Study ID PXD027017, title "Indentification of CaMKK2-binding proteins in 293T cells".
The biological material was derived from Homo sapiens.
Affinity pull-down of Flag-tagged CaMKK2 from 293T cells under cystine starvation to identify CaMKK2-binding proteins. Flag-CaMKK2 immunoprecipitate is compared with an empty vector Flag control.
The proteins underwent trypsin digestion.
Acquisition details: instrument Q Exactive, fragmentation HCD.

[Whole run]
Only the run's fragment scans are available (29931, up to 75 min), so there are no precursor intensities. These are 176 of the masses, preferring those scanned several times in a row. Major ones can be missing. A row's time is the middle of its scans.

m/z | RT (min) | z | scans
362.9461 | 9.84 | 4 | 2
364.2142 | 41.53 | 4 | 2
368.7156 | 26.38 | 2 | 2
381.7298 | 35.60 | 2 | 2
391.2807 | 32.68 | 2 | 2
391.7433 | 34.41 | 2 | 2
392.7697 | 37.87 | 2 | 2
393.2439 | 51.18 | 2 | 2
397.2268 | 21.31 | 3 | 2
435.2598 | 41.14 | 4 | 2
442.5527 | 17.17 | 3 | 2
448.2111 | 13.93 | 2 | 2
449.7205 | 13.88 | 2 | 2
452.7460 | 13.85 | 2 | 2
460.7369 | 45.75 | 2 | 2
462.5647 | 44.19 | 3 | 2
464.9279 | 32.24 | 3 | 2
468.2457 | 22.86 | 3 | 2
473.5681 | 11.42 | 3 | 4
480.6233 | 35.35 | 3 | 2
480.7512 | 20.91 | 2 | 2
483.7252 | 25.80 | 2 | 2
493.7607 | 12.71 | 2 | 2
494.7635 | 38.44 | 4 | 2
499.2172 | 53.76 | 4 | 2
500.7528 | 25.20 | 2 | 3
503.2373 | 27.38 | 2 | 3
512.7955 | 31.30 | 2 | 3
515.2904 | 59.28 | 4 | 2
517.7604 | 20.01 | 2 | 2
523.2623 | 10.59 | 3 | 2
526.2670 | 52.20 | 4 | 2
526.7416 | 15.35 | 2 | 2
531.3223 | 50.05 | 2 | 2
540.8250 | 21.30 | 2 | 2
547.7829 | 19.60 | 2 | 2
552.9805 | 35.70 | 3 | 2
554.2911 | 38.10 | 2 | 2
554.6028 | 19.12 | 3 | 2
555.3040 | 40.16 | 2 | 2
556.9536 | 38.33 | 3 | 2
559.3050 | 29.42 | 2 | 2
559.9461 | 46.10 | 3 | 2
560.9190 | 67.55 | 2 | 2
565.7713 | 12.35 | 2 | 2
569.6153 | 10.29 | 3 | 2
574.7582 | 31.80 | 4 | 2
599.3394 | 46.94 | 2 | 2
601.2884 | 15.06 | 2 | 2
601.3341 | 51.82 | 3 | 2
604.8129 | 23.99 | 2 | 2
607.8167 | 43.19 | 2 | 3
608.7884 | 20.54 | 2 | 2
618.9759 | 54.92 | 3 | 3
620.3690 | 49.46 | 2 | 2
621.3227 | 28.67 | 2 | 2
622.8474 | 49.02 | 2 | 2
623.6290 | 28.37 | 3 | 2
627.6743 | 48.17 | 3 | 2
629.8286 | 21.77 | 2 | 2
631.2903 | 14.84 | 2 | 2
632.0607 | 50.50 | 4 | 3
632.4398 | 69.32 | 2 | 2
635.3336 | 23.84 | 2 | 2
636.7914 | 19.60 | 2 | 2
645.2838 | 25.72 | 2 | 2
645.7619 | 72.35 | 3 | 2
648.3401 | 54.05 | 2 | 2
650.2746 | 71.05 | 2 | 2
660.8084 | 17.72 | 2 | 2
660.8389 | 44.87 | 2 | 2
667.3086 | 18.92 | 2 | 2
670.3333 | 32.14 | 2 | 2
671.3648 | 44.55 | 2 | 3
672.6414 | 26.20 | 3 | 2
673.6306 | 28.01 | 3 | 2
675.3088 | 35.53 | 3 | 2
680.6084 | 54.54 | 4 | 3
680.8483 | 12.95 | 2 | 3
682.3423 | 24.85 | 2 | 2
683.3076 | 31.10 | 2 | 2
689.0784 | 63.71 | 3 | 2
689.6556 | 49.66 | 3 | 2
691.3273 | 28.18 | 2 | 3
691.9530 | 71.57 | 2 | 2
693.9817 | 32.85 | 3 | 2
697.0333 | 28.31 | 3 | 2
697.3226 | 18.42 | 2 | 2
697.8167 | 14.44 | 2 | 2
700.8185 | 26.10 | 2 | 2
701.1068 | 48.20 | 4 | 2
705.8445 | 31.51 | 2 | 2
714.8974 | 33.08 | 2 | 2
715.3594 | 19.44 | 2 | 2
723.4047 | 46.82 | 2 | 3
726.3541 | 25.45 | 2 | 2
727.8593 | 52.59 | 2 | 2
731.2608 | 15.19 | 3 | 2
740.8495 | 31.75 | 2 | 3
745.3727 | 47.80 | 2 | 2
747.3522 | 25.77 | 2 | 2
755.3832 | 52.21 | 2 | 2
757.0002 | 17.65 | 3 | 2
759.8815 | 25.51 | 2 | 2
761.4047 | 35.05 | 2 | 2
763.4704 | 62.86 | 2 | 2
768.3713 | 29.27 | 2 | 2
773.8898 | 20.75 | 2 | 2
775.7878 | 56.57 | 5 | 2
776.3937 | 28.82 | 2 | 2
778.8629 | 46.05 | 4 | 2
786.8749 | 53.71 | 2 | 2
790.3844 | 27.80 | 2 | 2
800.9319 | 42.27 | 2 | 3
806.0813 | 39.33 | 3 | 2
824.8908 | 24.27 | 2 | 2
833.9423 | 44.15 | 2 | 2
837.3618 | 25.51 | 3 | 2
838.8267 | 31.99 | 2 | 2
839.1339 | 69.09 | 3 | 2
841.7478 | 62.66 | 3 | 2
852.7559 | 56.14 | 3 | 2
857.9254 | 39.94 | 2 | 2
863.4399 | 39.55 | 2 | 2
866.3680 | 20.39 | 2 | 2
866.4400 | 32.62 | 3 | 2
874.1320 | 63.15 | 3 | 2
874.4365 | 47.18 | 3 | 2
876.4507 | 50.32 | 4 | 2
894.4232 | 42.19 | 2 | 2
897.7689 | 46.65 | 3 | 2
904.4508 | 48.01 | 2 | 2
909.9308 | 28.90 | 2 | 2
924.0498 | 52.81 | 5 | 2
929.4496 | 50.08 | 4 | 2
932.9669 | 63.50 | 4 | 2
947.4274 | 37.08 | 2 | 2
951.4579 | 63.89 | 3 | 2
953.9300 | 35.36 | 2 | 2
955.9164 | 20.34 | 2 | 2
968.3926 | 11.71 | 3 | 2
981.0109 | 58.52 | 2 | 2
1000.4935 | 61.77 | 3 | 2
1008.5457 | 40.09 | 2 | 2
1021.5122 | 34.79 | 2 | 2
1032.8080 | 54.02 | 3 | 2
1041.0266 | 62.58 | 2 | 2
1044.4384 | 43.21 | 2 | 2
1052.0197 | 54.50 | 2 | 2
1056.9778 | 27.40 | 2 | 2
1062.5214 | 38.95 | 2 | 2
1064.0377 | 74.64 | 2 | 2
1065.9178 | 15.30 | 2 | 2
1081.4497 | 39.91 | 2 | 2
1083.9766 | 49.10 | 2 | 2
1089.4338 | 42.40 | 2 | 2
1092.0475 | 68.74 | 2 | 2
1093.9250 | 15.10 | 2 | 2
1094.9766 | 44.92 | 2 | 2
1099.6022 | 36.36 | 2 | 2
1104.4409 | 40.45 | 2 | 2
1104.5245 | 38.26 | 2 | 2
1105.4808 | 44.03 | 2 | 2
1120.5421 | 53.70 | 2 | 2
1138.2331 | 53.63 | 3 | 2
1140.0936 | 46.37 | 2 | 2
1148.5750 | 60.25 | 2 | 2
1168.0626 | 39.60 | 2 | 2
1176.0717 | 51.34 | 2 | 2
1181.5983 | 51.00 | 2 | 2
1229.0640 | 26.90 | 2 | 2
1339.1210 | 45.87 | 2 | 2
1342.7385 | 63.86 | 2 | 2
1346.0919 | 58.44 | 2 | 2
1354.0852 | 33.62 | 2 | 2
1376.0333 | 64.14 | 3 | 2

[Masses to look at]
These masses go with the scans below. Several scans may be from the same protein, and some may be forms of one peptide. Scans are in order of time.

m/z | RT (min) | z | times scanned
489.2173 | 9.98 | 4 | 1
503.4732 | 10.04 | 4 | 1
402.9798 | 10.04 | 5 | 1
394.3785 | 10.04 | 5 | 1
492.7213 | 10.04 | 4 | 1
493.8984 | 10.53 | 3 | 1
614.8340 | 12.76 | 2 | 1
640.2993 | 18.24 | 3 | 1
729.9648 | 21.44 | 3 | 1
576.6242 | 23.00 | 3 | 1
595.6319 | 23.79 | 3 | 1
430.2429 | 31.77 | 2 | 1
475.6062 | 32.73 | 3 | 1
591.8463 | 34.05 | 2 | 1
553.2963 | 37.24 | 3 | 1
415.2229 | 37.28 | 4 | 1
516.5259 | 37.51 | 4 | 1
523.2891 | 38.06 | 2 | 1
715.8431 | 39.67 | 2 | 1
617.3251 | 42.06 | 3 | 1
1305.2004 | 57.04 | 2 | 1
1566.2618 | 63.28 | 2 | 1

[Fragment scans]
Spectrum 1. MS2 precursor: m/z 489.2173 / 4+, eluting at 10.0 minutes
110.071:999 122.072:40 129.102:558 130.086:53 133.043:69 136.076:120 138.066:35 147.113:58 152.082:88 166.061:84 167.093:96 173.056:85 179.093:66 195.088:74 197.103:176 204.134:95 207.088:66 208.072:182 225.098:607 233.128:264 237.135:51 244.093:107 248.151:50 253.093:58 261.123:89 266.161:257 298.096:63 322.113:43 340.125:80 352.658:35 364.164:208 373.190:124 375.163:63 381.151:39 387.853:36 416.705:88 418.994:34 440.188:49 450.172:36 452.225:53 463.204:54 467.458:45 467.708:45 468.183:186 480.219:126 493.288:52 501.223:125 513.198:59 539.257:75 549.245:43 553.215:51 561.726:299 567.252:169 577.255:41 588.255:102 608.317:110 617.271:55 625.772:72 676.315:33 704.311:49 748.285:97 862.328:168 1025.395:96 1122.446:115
Putative peptide: SHDGAVHKPYNC[Carbamidomethyl]SHC[Carbamidomethyl]GK
Match confidence: firm
Source protein: Myc-associated zinc finger protein (MAZ, P56270)
Fragment annotation: 110.071 imm H; 129.102 y1-H2O; 130.086 y1-NH3; 133.043 imm C(cam); 136.076 imm Y; 147.113 y1; 173.056 internal DG; 197.103 a2; 204.134 y2; 207.088 b2-H2O; 225.098 b2; 233.128 internal PY-CO; 237.135 internal VH; 244.093 internal DGA; 253.093 internal HD; 261.123 internal PY; 266.161 internal HK; 298.096 internal HC[Carbamidomethyl]; 322.113 b3-H2O; 340.125 b3; 352.658 b7++; 364.164 y3; 375.163 internal PYN; 381.151 internal HDGA; 416.705 b8++; 440.188 a5; 450.172 b5-H2O; 463.204 y11+++; 467.458 y16++++; 467.708 y16++++ iso1; 468.183 b5; 501.223 y4; 513.198 y8++; 539.257 a6; 549.245 b6-H2O; 553.215 y9-NH3++; 561.726 y9++; 567.252 b6; 577.255 y15+++; 588.255 y5; 625.772 y10++; 676.315 a7; 704.311 b7; 748.285 y6; 862.328 y7; 1025.395 y8; 1122.446 y9

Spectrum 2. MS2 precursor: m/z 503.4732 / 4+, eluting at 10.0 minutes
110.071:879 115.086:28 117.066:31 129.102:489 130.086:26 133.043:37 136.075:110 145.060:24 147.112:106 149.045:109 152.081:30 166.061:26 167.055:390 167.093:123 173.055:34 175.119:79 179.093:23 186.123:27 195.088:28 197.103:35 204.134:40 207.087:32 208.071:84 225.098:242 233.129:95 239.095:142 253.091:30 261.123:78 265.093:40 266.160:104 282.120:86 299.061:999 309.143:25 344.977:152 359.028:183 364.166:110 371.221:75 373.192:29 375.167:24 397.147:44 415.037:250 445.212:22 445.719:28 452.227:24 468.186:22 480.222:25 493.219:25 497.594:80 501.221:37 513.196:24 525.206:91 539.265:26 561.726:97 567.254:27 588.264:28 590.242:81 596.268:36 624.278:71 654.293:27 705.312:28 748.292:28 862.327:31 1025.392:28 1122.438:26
Putative peptide: SHD[Carbamidomethyl]GAVHKPYNC[Carbamidomethyl]SHC[Carbamidomethyl]GK
Match confidence: speculative
Other candidates: SHDGAVHK[Carbamidomethyl]PYNC[Carbamidomethyl]SHC[Carbamidomethyl]GK [speculative]; [Carbamidomethyl]-SHDGAVHKPYNC[Carbamidomethyl]SHC[Carbamidomethyl]GK [speculative]; SHDGAVH[Carbamidomethyl]KPYNC[Carbamidomethyl]SHC[Carbamidomethyl]GK [speculative]
Source protein: Myc-associated zinc finger protein (MAZ, P56270), if the peptide is right
Fragment annotation (best match): 110.071 imm H; 129.102 y1-H2O; 130.086 y1-NH3; 133.043 imm C(cam); 136.075 imm Y; 147.112 y1; 186.123 y2-H2O; 197.103 a2; 204.134 y2; 207.087 b2-H2O; 225.098 b2; 364.166 y3; 375.167 internal PYN; 397.147 b3; 445.212 b8++; 501.221 y4; 513.196 y8++; 525.206 b5; 561.726 y9++; 588.264 y5; 596.268 y15+++; 624.278 b6; 748.292 y6; 862.327 y7; 1025.392 y8; 1122.438 y9

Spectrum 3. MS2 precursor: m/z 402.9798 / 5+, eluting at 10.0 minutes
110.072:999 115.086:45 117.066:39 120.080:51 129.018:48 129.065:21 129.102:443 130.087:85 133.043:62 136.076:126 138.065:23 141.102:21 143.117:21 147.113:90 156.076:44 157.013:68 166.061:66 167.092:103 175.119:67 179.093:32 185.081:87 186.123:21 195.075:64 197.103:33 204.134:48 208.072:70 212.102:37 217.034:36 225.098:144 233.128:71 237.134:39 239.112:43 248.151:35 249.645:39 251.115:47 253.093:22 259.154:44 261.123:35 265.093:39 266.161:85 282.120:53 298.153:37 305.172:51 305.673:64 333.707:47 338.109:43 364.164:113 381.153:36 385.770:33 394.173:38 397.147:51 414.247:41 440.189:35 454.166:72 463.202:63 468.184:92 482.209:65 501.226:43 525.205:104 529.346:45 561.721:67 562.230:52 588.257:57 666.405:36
Putative peptide: [Carbamidomethyl]-SHDGAVHKPYNC[Carbamidomethyl]SHC[Carbamidomethyl]GK
Match confidence: speculative
Other candidates: SHD[Carbamidomethyl]GAVHKPYNC[Carbamidomethyl]SHC[Carbamidomethyl]GK [speculative]; SHDGAVH[Carbamidomethyl]KPYNC[Carbamidomethyl]SHC[Carbamidomethyl]GK [speculative]; SH[Carbamidomethyl]DGAVHKPYNC[Carbamidomethyl]SHC[Carbamidomethyl]GK [speculative]
Source protein: Myc-associated zinc finger protein (MAZ, P56270), if the peptide is right
Fragment annotation (best match): 110.072 imm H; 117.066 a1; 129.065 internal GA; 129.102 y1-H2O; 130.087 y1-NH3; 133.043 imm C(cam); 136.076 imm Y; 147.113 y1; 186.123 y2-H2O; 197.103 internal SH-CO; 204.134 y2; 225.098 internal SH; 233.128 internal PY-CO; 237.134 internal VH; 251.115 y4++; 253.093 internal HD; 261.123 internal PY; 266.161 internal HK; 282.120 b2; 364.164 y3; 381.153 internal HDGA; 397.147 b3; 454.166 b4; 463.202 y11+++; 501.226 y4; 525.205 b5; 561.721 y9++; 588.257 y5

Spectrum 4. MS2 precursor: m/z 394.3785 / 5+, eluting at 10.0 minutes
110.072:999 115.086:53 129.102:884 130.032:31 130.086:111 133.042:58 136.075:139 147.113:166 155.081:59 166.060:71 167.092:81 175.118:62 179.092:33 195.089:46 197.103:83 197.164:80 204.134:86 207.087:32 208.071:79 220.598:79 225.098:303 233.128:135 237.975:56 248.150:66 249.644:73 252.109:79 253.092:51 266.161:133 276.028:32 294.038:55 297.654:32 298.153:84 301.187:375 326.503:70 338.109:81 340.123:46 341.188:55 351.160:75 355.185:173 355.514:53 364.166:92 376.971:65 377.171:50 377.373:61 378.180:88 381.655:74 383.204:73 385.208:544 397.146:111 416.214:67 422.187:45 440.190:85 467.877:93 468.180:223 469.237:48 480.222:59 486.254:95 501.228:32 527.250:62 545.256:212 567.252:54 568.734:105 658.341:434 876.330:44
Compared with scan 1, the neutral mass is about 14.02 Da heavier. Shared peaks include that scan's b2, b3, b5, b6, y1, y2, y3 and y4. Shifted by that mass, divided by the ion's charge: scan 1's y9++ to 568.734, y11+++ to 467.877.
Putative peptide: SHDGAVHKPYNC[Propionamide]SHC[Carbamidomethyl]GK
Match confidence: fair
Source protein: Myc-associated zinc finger protein (MAZ, P56270), if the peptide is right
Fragment annotation: 110.072 imm H; 129.102 y1-H2O; 130.086 y1-NH3; 133.042 imm C(cam); 136.075 imm Y; 147.113 y1; 197.103 a2; 204.134 y2; 207.087 b2-H2O; 225.098 b2; 340.123 b3; 364.166 y3; 376.971 y16^5; 377.171 y16^5 iso1; 377.373 y16^5 iso2; 381.655 y6++; 397.146 b4; 422.187 y10+++; 440.190 a5; 467.877 y11+++; 468.180 b5; 501.228 y4; 567.252 b6; 568.734 y9++

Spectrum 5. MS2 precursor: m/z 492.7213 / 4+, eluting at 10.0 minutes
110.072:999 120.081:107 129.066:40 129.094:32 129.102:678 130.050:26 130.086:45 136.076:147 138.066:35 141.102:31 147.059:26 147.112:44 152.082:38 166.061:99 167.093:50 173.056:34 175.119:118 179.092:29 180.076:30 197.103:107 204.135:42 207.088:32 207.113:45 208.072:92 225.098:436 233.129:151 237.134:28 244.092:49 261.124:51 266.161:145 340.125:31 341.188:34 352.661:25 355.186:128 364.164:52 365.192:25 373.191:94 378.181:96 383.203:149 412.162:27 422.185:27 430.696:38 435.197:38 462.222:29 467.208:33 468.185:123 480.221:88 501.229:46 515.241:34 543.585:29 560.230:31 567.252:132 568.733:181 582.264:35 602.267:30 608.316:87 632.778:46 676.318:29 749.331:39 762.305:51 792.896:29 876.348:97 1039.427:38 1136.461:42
Compared with scan 1, the neutral mass is about 14.02 Da heavier. Recurring here: that scan's b2, b3, b5, b6, b7++, y1 and y2. Shifted by that mass: that scan's y3 to 378.181, y4 to 515.241, y5 to 602.267, y6 to 762.305, y7 to 876.348.
Putative peptide: SHDGAVHKPYNC[Carbamidomethyl]SHC[Propionamide]GK
Match confidence: good
Source protein: Myc-associated zinc finger protein (MAZ, P56270)
Fragment annotation: 110.072 imm H; 129.066 internal GA; 129.102 y1-H2O; 130.086 y1-NH3; 136.076 imm Y; 147.112 y1; 173.056 internal DG; 197.103 a2; 204.135 y2; 207.088 b2-H2O; 225.098 b2; 233.129 internal PY-CO; 237.134 internal VH; 244.092 internal DGA; 261.124 internal PY; 266.161 internal HK; 340.125 b3; 352.661 b7++; 365.192 internal GAVH; 378.181 y3; 422.185 y10+++; 468.185 b5; 515.241 y4; 543.585 y14+++; 567.252 b6; 568.733 y9++; 602.267 y5; 632.778 y10++; 762.305 y6; 876.348 y7; 1136.461 y9

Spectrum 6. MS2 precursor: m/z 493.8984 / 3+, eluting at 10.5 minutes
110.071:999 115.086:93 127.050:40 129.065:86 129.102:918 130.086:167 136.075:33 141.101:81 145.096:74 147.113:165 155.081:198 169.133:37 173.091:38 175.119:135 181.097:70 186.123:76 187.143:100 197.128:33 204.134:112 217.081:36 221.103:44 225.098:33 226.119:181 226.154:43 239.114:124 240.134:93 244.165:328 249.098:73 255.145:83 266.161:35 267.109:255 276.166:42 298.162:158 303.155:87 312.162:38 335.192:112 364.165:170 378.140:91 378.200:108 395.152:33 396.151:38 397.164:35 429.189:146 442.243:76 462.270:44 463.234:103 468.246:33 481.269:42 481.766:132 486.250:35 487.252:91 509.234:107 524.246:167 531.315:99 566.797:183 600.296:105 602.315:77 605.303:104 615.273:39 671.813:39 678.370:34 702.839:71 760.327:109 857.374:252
Putative peptide: HEEKVPC[Carbamidomethyl]HVC[Carbamidomethyl]GK
Match confidence: firm
Source protein: Myc-associated zinc finger protein (MAZ, P56270)
Fragment annotation: 110.071 imm H; 129.102 y1-H2O; 130.086 y1-NH3; 147.113 y1; 169.133 internal VP-CO; 186.123 y2-H2O; 197.128 internal VP; 204.134 y2; 239.114 a2; 249.098 b2-H2O; 267.109 b2; 303.155 b5-H2O++; 312.162 b5++; 364.165 y3; 378.140 b3-H2O; 395.152 internal PC[Carbamidomethyl]H; 396.151 b3; 397.164 internal C[Carbamidomethyl]HV; 429.189 y7++; 463.234 y4; 509.234 b8++; 524.246 b4; 600.296 y5; 605.303 b5-H2O; 671.813 y11++; 760.327 y6; 857.374 y7

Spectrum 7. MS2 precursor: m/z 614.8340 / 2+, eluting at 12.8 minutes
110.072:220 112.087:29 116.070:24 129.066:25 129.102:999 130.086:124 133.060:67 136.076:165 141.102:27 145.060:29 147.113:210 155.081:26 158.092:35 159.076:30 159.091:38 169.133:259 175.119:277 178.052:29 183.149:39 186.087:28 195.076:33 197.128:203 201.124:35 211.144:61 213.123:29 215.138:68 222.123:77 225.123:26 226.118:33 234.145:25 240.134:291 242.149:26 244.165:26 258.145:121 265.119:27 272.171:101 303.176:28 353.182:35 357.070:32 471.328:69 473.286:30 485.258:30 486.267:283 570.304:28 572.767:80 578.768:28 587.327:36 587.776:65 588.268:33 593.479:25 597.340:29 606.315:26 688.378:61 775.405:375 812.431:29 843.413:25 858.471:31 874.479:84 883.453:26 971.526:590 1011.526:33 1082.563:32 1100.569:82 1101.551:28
Putative peptide: KEPVSTNAVQR
Match confidence: firm
Source protein: Pseudouridylate synthase RPUSD4, mitochondrial (RPUSD4, Q96CM3)
Fragment annotation: 112.087 imm R-NH3; 158.092 y1-NH3; 175.119 y1; 240.134 b2-H2O; 258.145 b2; 303.176 y2; 473.286 y4; 486.267 y9++; 570.304 y5-NH3; 587.327 y5; 688.378 y6; 775.405 y7; 874.479 y8; 971.526 y9; 1082.563 y10-H2O; 1100.569 y10

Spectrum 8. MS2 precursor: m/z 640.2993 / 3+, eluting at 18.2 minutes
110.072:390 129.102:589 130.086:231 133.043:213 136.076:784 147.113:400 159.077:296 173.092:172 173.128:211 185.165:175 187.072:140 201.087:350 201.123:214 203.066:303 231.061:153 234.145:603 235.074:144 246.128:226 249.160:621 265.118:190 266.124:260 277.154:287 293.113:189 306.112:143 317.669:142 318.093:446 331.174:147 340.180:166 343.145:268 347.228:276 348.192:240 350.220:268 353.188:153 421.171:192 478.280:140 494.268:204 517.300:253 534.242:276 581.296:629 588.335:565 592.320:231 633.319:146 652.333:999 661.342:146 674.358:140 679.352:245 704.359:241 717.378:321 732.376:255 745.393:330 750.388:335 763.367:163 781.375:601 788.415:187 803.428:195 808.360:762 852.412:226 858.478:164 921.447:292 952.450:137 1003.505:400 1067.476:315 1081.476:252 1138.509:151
Putative peptide: LVHQNSASDDAEASM[Oxidation]ISK
Match confidence: firm
Source protein: Cullin-1 (CUL1, Q13616)
Fragment annotation: 110.072 imm H; 129.102 y1-H2O; 130.086 y1-NH3; 147.113 y1; 159.077 internal SA; 173.092 internal AE-CO; 173.128 internal IS-CO; 185.165 a2; 187.072 internal DA; 201.087 internal AE; 201.123 internal IS; 203.066 internal SD; 231.061 internal DD; 234.145 y2; 235.074 internal SM[Oxidation]; 266.124 internal HQ; 306.112 internal ASM[Oxidation]; 318.093 internal SDD; 331.174 b6-H2O++; 340.180 b6++; 347.228 y3; 350.220 b3; 478.280 b4; 494.268 y4; 517.300 y5-CH4SO; 534.242 b10++; 581.296 y5; 588.335 y6-CH4SO; 592.320 b5; 652.333 y6; 661.342 b6-H2O; 679.352 b6; 717.378 y7-CH4SO; 732.376 b7-H2O; 750.388 b7; 763.367 y7-H2O; 781.375 y7; 788.415 y8-CH4SO; 852.412 y8; 952.450 b9; 1067.476 b10; 1138.509 b11

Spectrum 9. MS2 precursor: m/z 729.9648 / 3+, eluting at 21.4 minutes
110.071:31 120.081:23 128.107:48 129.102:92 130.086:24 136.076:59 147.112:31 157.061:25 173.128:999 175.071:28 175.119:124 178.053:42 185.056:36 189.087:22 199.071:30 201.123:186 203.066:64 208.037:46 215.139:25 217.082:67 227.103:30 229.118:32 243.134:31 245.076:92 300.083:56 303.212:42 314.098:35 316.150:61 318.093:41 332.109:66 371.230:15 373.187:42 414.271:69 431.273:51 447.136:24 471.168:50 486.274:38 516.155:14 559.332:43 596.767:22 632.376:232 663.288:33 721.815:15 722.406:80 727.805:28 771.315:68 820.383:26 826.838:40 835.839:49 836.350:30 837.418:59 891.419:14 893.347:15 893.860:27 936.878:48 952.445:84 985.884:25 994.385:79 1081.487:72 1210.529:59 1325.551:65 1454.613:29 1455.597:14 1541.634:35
Putative peptide: SLDSDESEDEEDDYQQKR
Match confidence: firm
Source protein: 28 kDa heat- and acid-stable phosphoprotein (PDAP1, Q13442)
Fragment annotation: 136.076 imm Y; 173.128 a2; 175.071 internal DS-CO; 175.119 y1; 185.056 internal DS-H2O; 189.087 internal ES-CO; 199.071 internal ES-H2O; 201.123 b2; 203.066 internal DS; 217.082 internal ES; 229.118 internal LD; 245.076 internal DE; 300.083 internal DSD-H2O; 303.212 y2; 314.098 internal SDE-H2O; 316.150 b3; 318.093 internal DSD; 332.109 internal SDE; 431.273 y3; 447.136 internal DSDE; 559.332 y4; 596.767 y9-H2O++; 663.288 y10++; 722.406 y5; 727.805 y11++; 771.315 y12++; 820.383 y6-NH3; 826.838 y13-H2O++; 835.839 y13++; 837.418 y6; 893.347 y14++; 936.878 y15++; 952.445 y7; 985.884 y16-NH3++; 994.385 y16++; 1081.487 y8; 1210.529 y9; 1325.551 y10; 1454.613 y11; 1541.634 y12

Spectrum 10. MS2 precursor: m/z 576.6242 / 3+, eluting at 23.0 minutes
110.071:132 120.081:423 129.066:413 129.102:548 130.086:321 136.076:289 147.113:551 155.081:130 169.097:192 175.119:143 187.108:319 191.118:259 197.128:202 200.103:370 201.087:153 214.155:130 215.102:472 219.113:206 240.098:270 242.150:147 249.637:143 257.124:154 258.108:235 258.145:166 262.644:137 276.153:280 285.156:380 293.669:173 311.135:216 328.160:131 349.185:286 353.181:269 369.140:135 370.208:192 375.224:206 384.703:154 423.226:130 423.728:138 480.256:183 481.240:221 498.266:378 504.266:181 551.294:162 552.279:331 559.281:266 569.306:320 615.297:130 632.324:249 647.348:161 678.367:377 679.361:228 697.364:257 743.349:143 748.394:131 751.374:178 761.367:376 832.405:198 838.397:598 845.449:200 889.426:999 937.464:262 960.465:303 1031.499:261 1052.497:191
Putative peptide: QLQQAQAAGAEQEVEK
Match confidence: firm
Source protein: Flap endonuclease 1 (FEN1, P39748)
Fragment annotation: 129.066 internal AG; 129.102 y1-H2O; 130.086 y1-NH3; 147.113 y1; 200.103 internal QA; 201.087 internal AE; 214.155 a2; 240.098 internal EQ-H2O; 242.150 b2; 257.124 internal QQ; 258.108 internal EQ; 258.145 y2-H2O; 276.153 y2; 328.160 internal QQA; 353.181 b3-NH3; 370.208 b3; 375.224 y3; 480.256 b4-H2O; 481.240 b4-NH3; 498.266 b4; 504.266 y4; 551.294 b5-H2O; 552.279 b5-NH3; 569.306 b5; 615.297 y5-NH3; 632.324 y5; 697.364 b6; 743.349 y6-H2O; 751.374 b7-NH3; 761.367 y6; 832.405 y7; 889.426 y8; 960.465 y9; 1031.499 y10

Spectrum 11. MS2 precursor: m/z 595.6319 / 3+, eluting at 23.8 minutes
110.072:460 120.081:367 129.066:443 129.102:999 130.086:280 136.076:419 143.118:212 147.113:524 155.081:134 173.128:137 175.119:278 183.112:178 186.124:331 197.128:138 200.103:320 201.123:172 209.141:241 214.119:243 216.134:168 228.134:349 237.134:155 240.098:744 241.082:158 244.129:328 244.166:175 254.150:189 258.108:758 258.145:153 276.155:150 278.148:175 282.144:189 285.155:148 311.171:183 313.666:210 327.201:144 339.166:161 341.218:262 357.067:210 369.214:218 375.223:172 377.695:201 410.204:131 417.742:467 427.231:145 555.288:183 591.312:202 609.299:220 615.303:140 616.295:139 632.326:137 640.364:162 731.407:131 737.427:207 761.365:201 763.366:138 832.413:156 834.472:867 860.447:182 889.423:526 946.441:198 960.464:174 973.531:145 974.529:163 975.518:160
Putative peptide: [Carbamidomethyl]-QLQQAQAAGAEQEVEK
Match confidence: tentative
Source protein: Flap endonuclease 1 (FEN1, P39748), if the peptide is right
Fragment annotation: 129.102 y1-H2O; 130.086 y1-NH3; 147.113 y1; 200.103 internal AAG; 240.098 internal GAE-H2O; 258.108 internal GAE; 258.145 y2-H2O; 276.155 y2; 282.144 b2-NH3; 375.223 y3; 410.204 b3-NH3; 427.231 b3; 555.288 b4; 609.299 b5-NH3; 615.303 y5-NH3; 632.326 y5; 761.365 y6; 832.413 y7; 889.423 y8; 960.464 y9

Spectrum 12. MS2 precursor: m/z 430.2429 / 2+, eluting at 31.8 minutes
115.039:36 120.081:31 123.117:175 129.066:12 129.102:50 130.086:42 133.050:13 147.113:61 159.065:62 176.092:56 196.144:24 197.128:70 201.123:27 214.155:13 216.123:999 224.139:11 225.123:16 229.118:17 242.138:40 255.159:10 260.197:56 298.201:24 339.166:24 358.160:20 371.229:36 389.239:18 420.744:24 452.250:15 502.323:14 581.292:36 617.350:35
Putative peptide: EIDELIK
Match confidence: fair
Source protein: Ribosome maturation protein SBDS (SBDS, Q9Y3A5) (or a close relative), if the peptide is right
Fragment annotation: 129.102 y1-H2O; 130.086 y1-NH3; 147.113 y1; 225.123 b2-H2O; 260.197 y2; 358.160 b3; 502.323 y4; 617.350 y5

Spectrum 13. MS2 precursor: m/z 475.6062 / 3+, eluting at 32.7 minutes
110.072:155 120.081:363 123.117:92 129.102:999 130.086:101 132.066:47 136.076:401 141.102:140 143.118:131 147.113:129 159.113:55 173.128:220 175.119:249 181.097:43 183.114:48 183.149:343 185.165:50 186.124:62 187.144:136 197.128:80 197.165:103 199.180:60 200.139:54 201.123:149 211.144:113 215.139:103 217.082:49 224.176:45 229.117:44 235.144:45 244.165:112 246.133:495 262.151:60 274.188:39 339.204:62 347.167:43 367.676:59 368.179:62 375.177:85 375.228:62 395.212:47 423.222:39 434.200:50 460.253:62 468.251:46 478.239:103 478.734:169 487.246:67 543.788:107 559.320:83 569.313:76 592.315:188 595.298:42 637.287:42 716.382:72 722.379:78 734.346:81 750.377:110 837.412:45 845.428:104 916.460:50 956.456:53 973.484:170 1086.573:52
Putative peptide: KLPIQEFH[Carbamidomethyl]LSR
Match confidence: fair
Source protein: Flap endonuclease 1 (FEN1, P39748), if the peptide is right
Fragment annotation: 110.072 imm H; 120.081 imm F; 175.119 y1; 224.176 b2-H2O; 262.151 y2; 339.204 internal PIQ; 395.212 y9+++; 423.222 y6++; 478.239 y7-H2O++; 478.734 y7-NH3++; 487.246 y7++; 543.788 y8++; 569.313 y4; 592.315 y9++; 716.382 y5; 845.428 y6; 956.456 y7-NH3; 973.484 y7; 1086.573 y8

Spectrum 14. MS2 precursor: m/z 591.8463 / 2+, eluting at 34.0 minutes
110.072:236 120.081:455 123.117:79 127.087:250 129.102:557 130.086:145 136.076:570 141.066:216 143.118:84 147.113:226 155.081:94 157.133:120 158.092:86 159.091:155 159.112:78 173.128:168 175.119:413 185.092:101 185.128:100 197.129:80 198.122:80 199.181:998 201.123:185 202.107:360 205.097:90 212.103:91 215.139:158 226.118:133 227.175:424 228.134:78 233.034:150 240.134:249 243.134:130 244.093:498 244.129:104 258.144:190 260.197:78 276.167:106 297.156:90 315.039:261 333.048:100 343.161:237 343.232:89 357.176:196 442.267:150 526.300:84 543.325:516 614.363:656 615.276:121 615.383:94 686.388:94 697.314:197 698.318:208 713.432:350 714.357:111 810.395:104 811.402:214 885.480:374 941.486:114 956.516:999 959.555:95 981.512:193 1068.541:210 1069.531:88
Putative peptide: LIAD[Carbamidomethyl]VAPSAIR
Match confidence: good
Source protein: Flap endonuclease 1 (FEN1, P39748)
Fragment annotation: 158.092 y1-NH3; 175.119 y1; 199.181 a2; 227.175 b2; 343.161 internal AD[Carbamidomethyl]V; 357.176 internal IAD[Carbamidomethyl]; 526.300 y5-NH3; 543.325 y5; 614.363 y6; 713.432 y7; 885.480 y8; 956.516 y9

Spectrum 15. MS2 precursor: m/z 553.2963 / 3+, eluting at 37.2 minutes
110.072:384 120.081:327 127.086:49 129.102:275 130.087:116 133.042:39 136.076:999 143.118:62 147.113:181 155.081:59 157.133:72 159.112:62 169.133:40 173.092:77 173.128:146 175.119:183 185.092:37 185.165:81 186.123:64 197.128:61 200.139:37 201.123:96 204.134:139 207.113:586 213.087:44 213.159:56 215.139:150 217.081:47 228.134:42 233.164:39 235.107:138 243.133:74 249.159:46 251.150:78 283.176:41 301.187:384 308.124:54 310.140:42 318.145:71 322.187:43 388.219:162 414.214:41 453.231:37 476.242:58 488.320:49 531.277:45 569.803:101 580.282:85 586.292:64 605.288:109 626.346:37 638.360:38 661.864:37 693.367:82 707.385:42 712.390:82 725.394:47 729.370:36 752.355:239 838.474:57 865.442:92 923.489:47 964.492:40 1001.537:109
Putative peptide: AYTALHYLSHLSPGK
Match confidence: firm
Source protein: Quinone oxidoreductase-like protein 1 (CRYZL1, O95825)
Fragment annotation: 110.072 imm H; 127.086 internal PG-CO; 129.102 y1-H2O; 130.087 y1-NH3; 136.076 imm Y; 147.113 y1; 155.081 internal PG; 173.092 internal TA; 173.128 internal LS-CO; 185.092 internal SP; 186.123 y2-H2O; 201.123 internal LS; 204.134 y2; 207.113 a2; 235.107 b2; 251.150 internal LH; 283.176 y3-H2O; 301.187 y3; 318.145 b3-H2O; 322.187 internal ALH; 388.219 y4; 414.214 internal LHY; 569.803 y10++; 626.346 y11++; 638.360 y6; 661.864 y12++; 707.385 y7-H2O; 712.390 y13++; 725.394 y7; 838.474 y8; 1001.537 y9
Likely co-fragmented peptide: ELIFEETAR (2+), giving 175.119 y1; 243.133 b2; 476.242 y4; 605.288 y5; 752.355 y6; 865.442 y7

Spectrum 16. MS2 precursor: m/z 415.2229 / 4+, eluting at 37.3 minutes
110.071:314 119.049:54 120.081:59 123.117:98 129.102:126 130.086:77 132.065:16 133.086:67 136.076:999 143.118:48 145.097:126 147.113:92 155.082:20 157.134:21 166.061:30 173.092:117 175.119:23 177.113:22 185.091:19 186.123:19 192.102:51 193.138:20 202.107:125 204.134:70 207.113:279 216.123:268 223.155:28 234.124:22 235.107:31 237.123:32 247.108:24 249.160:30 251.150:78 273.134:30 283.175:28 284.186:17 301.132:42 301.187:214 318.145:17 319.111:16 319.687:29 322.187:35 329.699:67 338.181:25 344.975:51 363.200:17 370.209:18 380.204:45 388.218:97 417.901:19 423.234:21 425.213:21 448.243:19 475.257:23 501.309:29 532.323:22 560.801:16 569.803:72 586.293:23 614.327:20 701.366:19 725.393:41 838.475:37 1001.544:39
The same neutral mass as scan 15, at another charge and at about the same time. Recurring here: that scan's y1, y2, y3, y4, y7, y8, y9 and y10++.
Putative peptide: AYTALHYLSHLSPGK
Match confidence: firm
Source protein: Quinone oxidoreductase-like protein 1 (CRYZL1, O95825)
Fragment annotation: 110.071 imm H; 129.102 y1-H2O; 130.086 y1-NH3; 136.076 imm Y; 145.097 internal TA-CO; 147.113 y1; 155.082 internal PG; 173.092 internal TA; 185.091 internal SP; 186.123 y2-H2O; 204.134 y2; 207.113 a2; 223.155 internal LH-CO; 235.107 b2; 251.150 internal LH; 283.175 y3-H2O; 301.187 y3; 318.145 b3-H2O; 319.687 y6++; 322.187 internal ALH; 338.181 internal LSH; 363.200 y7++; 370.209 y4-H2O; 380.204 y10+++; 388.218 y4; 417.901 y11+++; 423.234 internal TALH; 425.213 internal SHLS; 475.257 y13+++; 560.801 y10-H2O++; 569.803 y10++; 725.393 y7; 838.475 y8; 1001.544 y9

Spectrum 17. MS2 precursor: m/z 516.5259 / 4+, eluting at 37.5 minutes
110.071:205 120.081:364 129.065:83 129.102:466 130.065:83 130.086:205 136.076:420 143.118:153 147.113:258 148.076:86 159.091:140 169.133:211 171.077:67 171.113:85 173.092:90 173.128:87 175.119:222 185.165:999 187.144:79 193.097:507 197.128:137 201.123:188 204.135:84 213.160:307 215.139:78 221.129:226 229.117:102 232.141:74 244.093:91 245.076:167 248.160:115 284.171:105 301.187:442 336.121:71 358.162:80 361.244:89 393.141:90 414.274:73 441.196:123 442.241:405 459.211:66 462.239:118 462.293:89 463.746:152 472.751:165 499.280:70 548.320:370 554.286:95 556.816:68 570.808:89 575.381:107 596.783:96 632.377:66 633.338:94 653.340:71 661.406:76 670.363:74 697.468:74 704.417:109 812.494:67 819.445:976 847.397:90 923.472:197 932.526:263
Putative peptide: [Carbamidomethyl]-RLDPNKYPVPENWLHK
Match confidence: speculative
Other candidates: RLD[Carbamidomethyl]PNKYPVPENWLHK [speculative]
Source protein: Flap endonuclease 1 (FEN1, P39748), if the peptide is right
Fragment annotation (best match): 110.071 imm H; 129.102 y1-H2O; 130.086 y1-NH3; 136.076 imm Y; 147.113 y1; 159.091 imm W; 284.171 y2; 442.241 b3; 462.239 y7++; 463.746 b7-H2O++; 472.751 b7++; 570.808 b9++; 653.340 b5; 923.472 y7

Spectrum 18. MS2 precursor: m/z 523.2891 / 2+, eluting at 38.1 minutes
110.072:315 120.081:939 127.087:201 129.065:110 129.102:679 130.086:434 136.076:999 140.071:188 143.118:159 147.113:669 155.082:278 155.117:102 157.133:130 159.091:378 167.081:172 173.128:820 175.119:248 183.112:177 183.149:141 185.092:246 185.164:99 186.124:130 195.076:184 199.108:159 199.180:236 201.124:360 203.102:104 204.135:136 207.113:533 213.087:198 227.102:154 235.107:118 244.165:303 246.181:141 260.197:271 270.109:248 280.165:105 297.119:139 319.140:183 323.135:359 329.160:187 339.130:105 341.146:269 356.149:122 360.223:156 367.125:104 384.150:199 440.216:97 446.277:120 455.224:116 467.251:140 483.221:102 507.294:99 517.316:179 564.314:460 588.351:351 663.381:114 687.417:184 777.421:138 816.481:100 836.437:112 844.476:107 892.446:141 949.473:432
Putative peptide: ETQVAAWLK
Match confidence: firm
Source protein: HAUS augmin-like complex subunit 1 (HAUS1, Q96CS2)
Fragment annotation: 129.102 y1-H2O; 130.086 y1-NH3; 147.113 y1; 159.091 imm W; 203.102 a2; 213.087 b2-H2O; 260.197 y2; 329.160 internal AAW; 341.146 b3-H2O; 440.216 b4-H2O; 446.277 y3; 517.316 y4; 588.351 y5; 687.417 y6

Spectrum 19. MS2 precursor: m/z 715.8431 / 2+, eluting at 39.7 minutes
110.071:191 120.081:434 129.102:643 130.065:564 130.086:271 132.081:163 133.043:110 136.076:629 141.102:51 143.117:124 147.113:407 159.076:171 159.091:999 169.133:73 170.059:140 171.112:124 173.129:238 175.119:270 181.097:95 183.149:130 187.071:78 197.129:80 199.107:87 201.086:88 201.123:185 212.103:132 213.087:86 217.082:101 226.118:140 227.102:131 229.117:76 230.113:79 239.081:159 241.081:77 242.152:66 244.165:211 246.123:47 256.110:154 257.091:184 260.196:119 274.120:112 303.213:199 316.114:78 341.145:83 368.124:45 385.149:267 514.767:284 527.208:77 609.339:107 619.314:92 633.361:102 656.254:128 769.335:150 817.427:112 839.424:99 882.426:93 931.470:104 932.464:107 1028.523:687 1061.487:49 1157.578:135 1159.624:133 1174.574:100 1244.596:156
Putative peptide: WSEPNEEE[Carbamidomethyl]LIK
Match confidence: speculative
Other candidates: WSEPNEE[Carbamidomethyl]ELIK [speculative]; WSEPNE[Carbamidomethyl]EELIK [speculative]
Source protein: Flap endonuclease 1 (FEN1, P39748), if the peptide is right
Fragment annotation (best match): 129.102 y1-H2O; 130.086 y1-NH3; 147.113 y1; 159.091 imm W; 246.123 a2; 256.110 b2-H2O; 260.196 y2; 274.120 b2; 341.145 internal EPN; 385.149 b3-H2O; 514.767 y8++; 656.254 internal PNEEE[Carbamidomethyl]; 769.335 internal PNEEE[Carbamidomethyl]L; 817.427 y6; 931.470 y7; 1028.523 y8; 1244.596 y10

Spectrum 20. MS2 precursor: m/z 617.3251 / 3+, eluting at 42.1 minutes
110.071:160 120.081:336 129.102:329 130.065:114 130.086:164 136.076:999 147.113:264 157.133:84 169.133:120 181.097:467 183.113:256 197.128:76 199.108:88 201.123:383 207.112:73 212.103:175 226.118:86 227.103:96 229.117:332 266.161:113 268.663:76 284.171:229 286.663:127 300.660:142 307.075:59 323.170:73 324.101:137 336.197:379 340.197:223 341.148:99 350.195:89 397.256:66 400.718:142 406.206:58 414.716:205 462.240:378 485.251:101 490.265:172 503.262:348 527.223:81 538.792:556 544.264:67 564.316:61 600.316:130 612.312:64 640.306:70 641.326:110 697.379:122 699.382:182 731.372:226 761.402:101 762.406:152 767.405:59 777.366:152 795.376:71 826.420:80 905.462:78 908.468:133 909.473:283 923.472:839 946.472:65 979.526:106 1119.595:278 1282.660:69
Putative peptide: LDPNKYPVPENWLHK
Match confidence: firm
Source protein: Flap endonuclease 1 (FEN1, P39748)
Fragment annotation: 110.071 imm H; 129.102 y1-H2O; 130.086 y1-NH3; 136.076 imm Y; 147.113 y1; 169.133 internal PV-CO; 197.128 internal PV; 199.108 internal PE-CO; 201.123 a2; 212.103 internal PN; 227.103 internal PE; 229.117 b2; 266.161 y2-H2O; 284.171 y2; 340.197 internal PNK; 341.148 internal PEN; 397.256 y3; 406.206 b7-NH3++; 414.716 b7++; 462.240 y7++; 503.262 y8-NH3++; 527.223 internal PENW; 600.316 internal PNKYP; 640.306 internal PENWL; 697.379 y5; 699.382 internal PNKYPV; 731.372 b6; 777.366 internal PENWLH; 826.420 y6; 905.462 y7-H2O; 923.472 y7; 1119.595 y9; 1282.660 y10

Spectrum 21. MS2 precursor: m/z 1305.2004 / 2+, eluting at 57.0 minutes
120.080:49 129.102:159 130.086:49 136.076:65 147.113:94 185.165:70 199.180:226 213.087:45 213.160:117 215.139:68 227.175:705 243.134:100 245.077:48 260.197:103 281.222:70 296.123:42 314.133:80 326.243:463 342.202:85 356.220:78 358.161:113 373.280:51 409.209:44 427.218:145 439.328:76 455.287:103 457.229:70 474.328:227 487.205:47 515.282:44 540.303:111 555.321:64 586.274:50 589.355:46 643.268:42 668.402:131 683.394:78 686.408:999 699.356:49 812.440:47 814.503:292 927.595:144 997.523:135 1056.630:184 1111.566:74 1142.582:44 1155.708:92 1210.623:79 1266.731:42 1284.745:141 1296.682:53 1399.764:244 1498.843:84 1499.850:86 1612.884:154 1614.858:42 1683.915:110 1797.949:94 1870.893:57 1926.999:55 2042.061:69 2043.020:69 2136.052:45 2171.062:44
Putative peptide: LLVLEDENANVDEVELKPDTLIK
Match confidence: firm
Source protein: Cullin-1 (CUL1, Q13616)
Fragment annotation: 129.102 y1-H2O; 130.086 y1-NH3; 147.113 y1; 185.165 internal LV-CO; 199.180 a2; 213.087 internal PD; 213.160 internal LV; 215.139 internal TL; 227.175 b2; 243.134 internal LE; 245.077 internal ED; 260.197 y2; 296.123 internal PDT-H2O; 314.133 internal PDT; 326.243 b3; 342.202 internal VLE; 358.161 internal LED; 373.280 y3; 427.218 internal PDTL; 439.328 b4; 455.287 internal LVLE; 457.229 internal VLED; 474.328 y4; 487.205 internal LEDE; 540.303 internal PDTLI; 589.355 y5; 668.402 y6-H2O; 683.394 b6; 686.408 y6; 812.440 b7; 814.503 y7; 927.595 y8; 997.523 b9; 1056.630 y9; 1111.566 b10; 1142.582 y20++; 1155.708 y10; 1210.623 b11; 1266.731 y11-H2O; 1284.745 y11; 1296.682 prec-NH3++; 1399.764 y12; 1498.843 y13; 1499.850 y13 iso1; 1612.884 y14; 1683.915 y15; 1797.949 y16; 1926.999 y17; 2136.052 b19; 2171.062 y19

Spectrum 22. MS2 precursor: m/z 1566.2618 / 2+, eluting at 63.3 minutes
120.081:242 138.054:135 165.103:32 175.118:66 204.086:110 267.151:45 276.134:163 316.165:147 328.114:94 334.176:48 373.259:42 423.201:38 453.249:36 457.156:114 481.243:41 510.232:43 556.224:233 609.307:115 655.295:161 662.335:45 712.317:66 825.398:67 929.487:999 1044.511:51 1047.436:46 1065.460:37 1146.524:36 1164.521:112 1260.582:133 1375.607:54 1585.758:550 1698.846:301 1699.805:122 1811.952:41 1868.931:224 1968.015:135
Putative peptide: VSFFQPDDEVVGILPLDSEDPGLC[Carbamidomethyl]EVVR
Match confidence: firm
Source protein: Quinone oxidoreductase-like protein 1 (CRYZL1, O95825)
Fragment annotation: 120.081 imm F; 175.118 y1; 276.134 internal FQ; 316.165 b3-H2O; 328.114 internal PDD; 334.176 b3; 373.259 y3; 423.201 internal FFQ; 453.249 a4; 457.156 internal PDDE; 481.243 b4; 510.232 internal SFFQ; 556.224 internal PDDEV; 609.307 b5; 655.295 internal PDDEVV; 662.335 y5; 929.487 y8; 1044.511 y9; 1047.436 b9-H2O; 1065.460 b9; 1146.524 b10-H2O; 1164.521 b10; 1260.582 y11; 1375.607 y12; 1585.758 y14; 1698.846 y15; 1811.952 y16; 1868.931 y17; 1968.015 y18

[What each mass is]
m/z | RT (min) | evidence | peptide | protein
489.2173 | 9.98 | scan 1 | SHDGAVHKPYNC[Carbamidomethyl]SHC[Carbamidomethyl]GK | MAZ
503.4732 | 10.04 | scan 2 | SHD[Carbamidomethyl]GAVHKPYNC[Carbamidomethyl]SHC[Carbamidomethyl]GK (only a guess) | MAZ, if the peptide is right
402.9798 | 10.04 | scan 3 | [Carbamidomethyl]-SHDGAVHKPYNC[Carbamidomethyl]SHC[Carbamidomethyl]GK (only a guess) | MAZ, if the peptide is right
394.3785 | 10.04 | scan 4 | SHDGAVHKPYNC[Propionamide]SHC[Carbamidomethyl]GK (uncertain) | MAZ, if the peptide is right
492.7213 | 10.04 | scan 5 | SHDGAVHKPYNC[Carbamidomethyl]SHC[Propionamide]GK | MAZ
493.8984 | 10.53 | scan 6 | HEEKVPC[Carbamidomethyl]HVC[Carbamidomethyl]GK | MAZ
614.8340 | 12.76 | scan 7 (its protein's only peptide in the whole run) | KEPVSTNAVQR | RPUSD4 (rests on one peptide)
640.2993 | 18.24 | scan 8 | LVHQNSASDDAEASM[Oxidation]ISK | CUL1
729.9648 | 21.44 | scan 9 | SLDSDESEDEEDDYQQKR | PDAP1
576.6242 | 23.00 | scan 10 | QLQQAQAAGAEQEVEK | FEN1
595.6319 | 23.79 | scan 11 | [Carbamidomethyl]-QLQQAQAAGAEQEVEK (only a guess) | FEN1, if the peptide is right
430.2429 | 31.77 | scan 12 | EIDELIK (uncertain) | SBDS (or a close relative), if the peptide is right
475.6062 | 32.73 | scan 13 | KLPIQEFH[Carbamidomethyl]LSR (uncertain) | FEN1, if the peptide is right
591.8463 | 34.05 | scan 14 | LIAD[Carbamidomethyl]VAPSAIR | FEN1
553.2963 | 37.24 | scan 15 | AYTALHYLSHLSPGK | CRYZL1
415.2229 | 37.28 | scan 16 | AYTALHYLSHLSPGK | CRYZL1
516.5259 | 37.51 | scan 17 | [Carbamidomethyl]-RLDPNKYPVPENWLHK (only a guess) | FEN1, if the peptide is right
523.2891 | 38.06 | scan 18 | ETQVAAWLK | HAUS1
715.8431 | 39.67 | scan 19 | WSEPNEEE[Carbamidomethyl]LIK (only a guess) | FEN1, if the peptide is right
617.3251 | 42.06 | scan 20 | LDPNKYPVPENWLHK | FEN1
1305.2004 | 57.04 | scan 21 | LLVLEDENANVDEVELKPDTLIK | CUL1
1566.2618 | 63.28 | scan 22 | VSFFQPDDEVVGILPLDSEDPGLC[Carbamidomethyl]EVVR | CRYZL1

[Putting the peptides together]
- Scans 1, 5 and 6: 2 peptides of Myc-associated zinc finger protein (MAZ, P56270). These scans cover residues 328-344 and 388-399 of its 477 residues. Scans 2, 3 and 4 may belong here too.
- Scans 8 and 21: 2 peptides of Cullin-1 (CUL1, Q13616). These scans cover residues 474-491 and 648-670 of its 776 residues.
- Scans 10, 14 and 20: 3 peptides of Flap endonuclease 1 (FEN1, P39748). These scans cover residues 9-19, 110-125 and 263-277 of its 380 residues. Scans 11, 13, 17 and 19 may belong here too.
- Scans 15, 16 and 22: 2 peptides of Quinone oxidoreductase-like protein 1 (CRYZL1, O95825). These scans cover residues 77-104 and 132-146 of its 349 residues.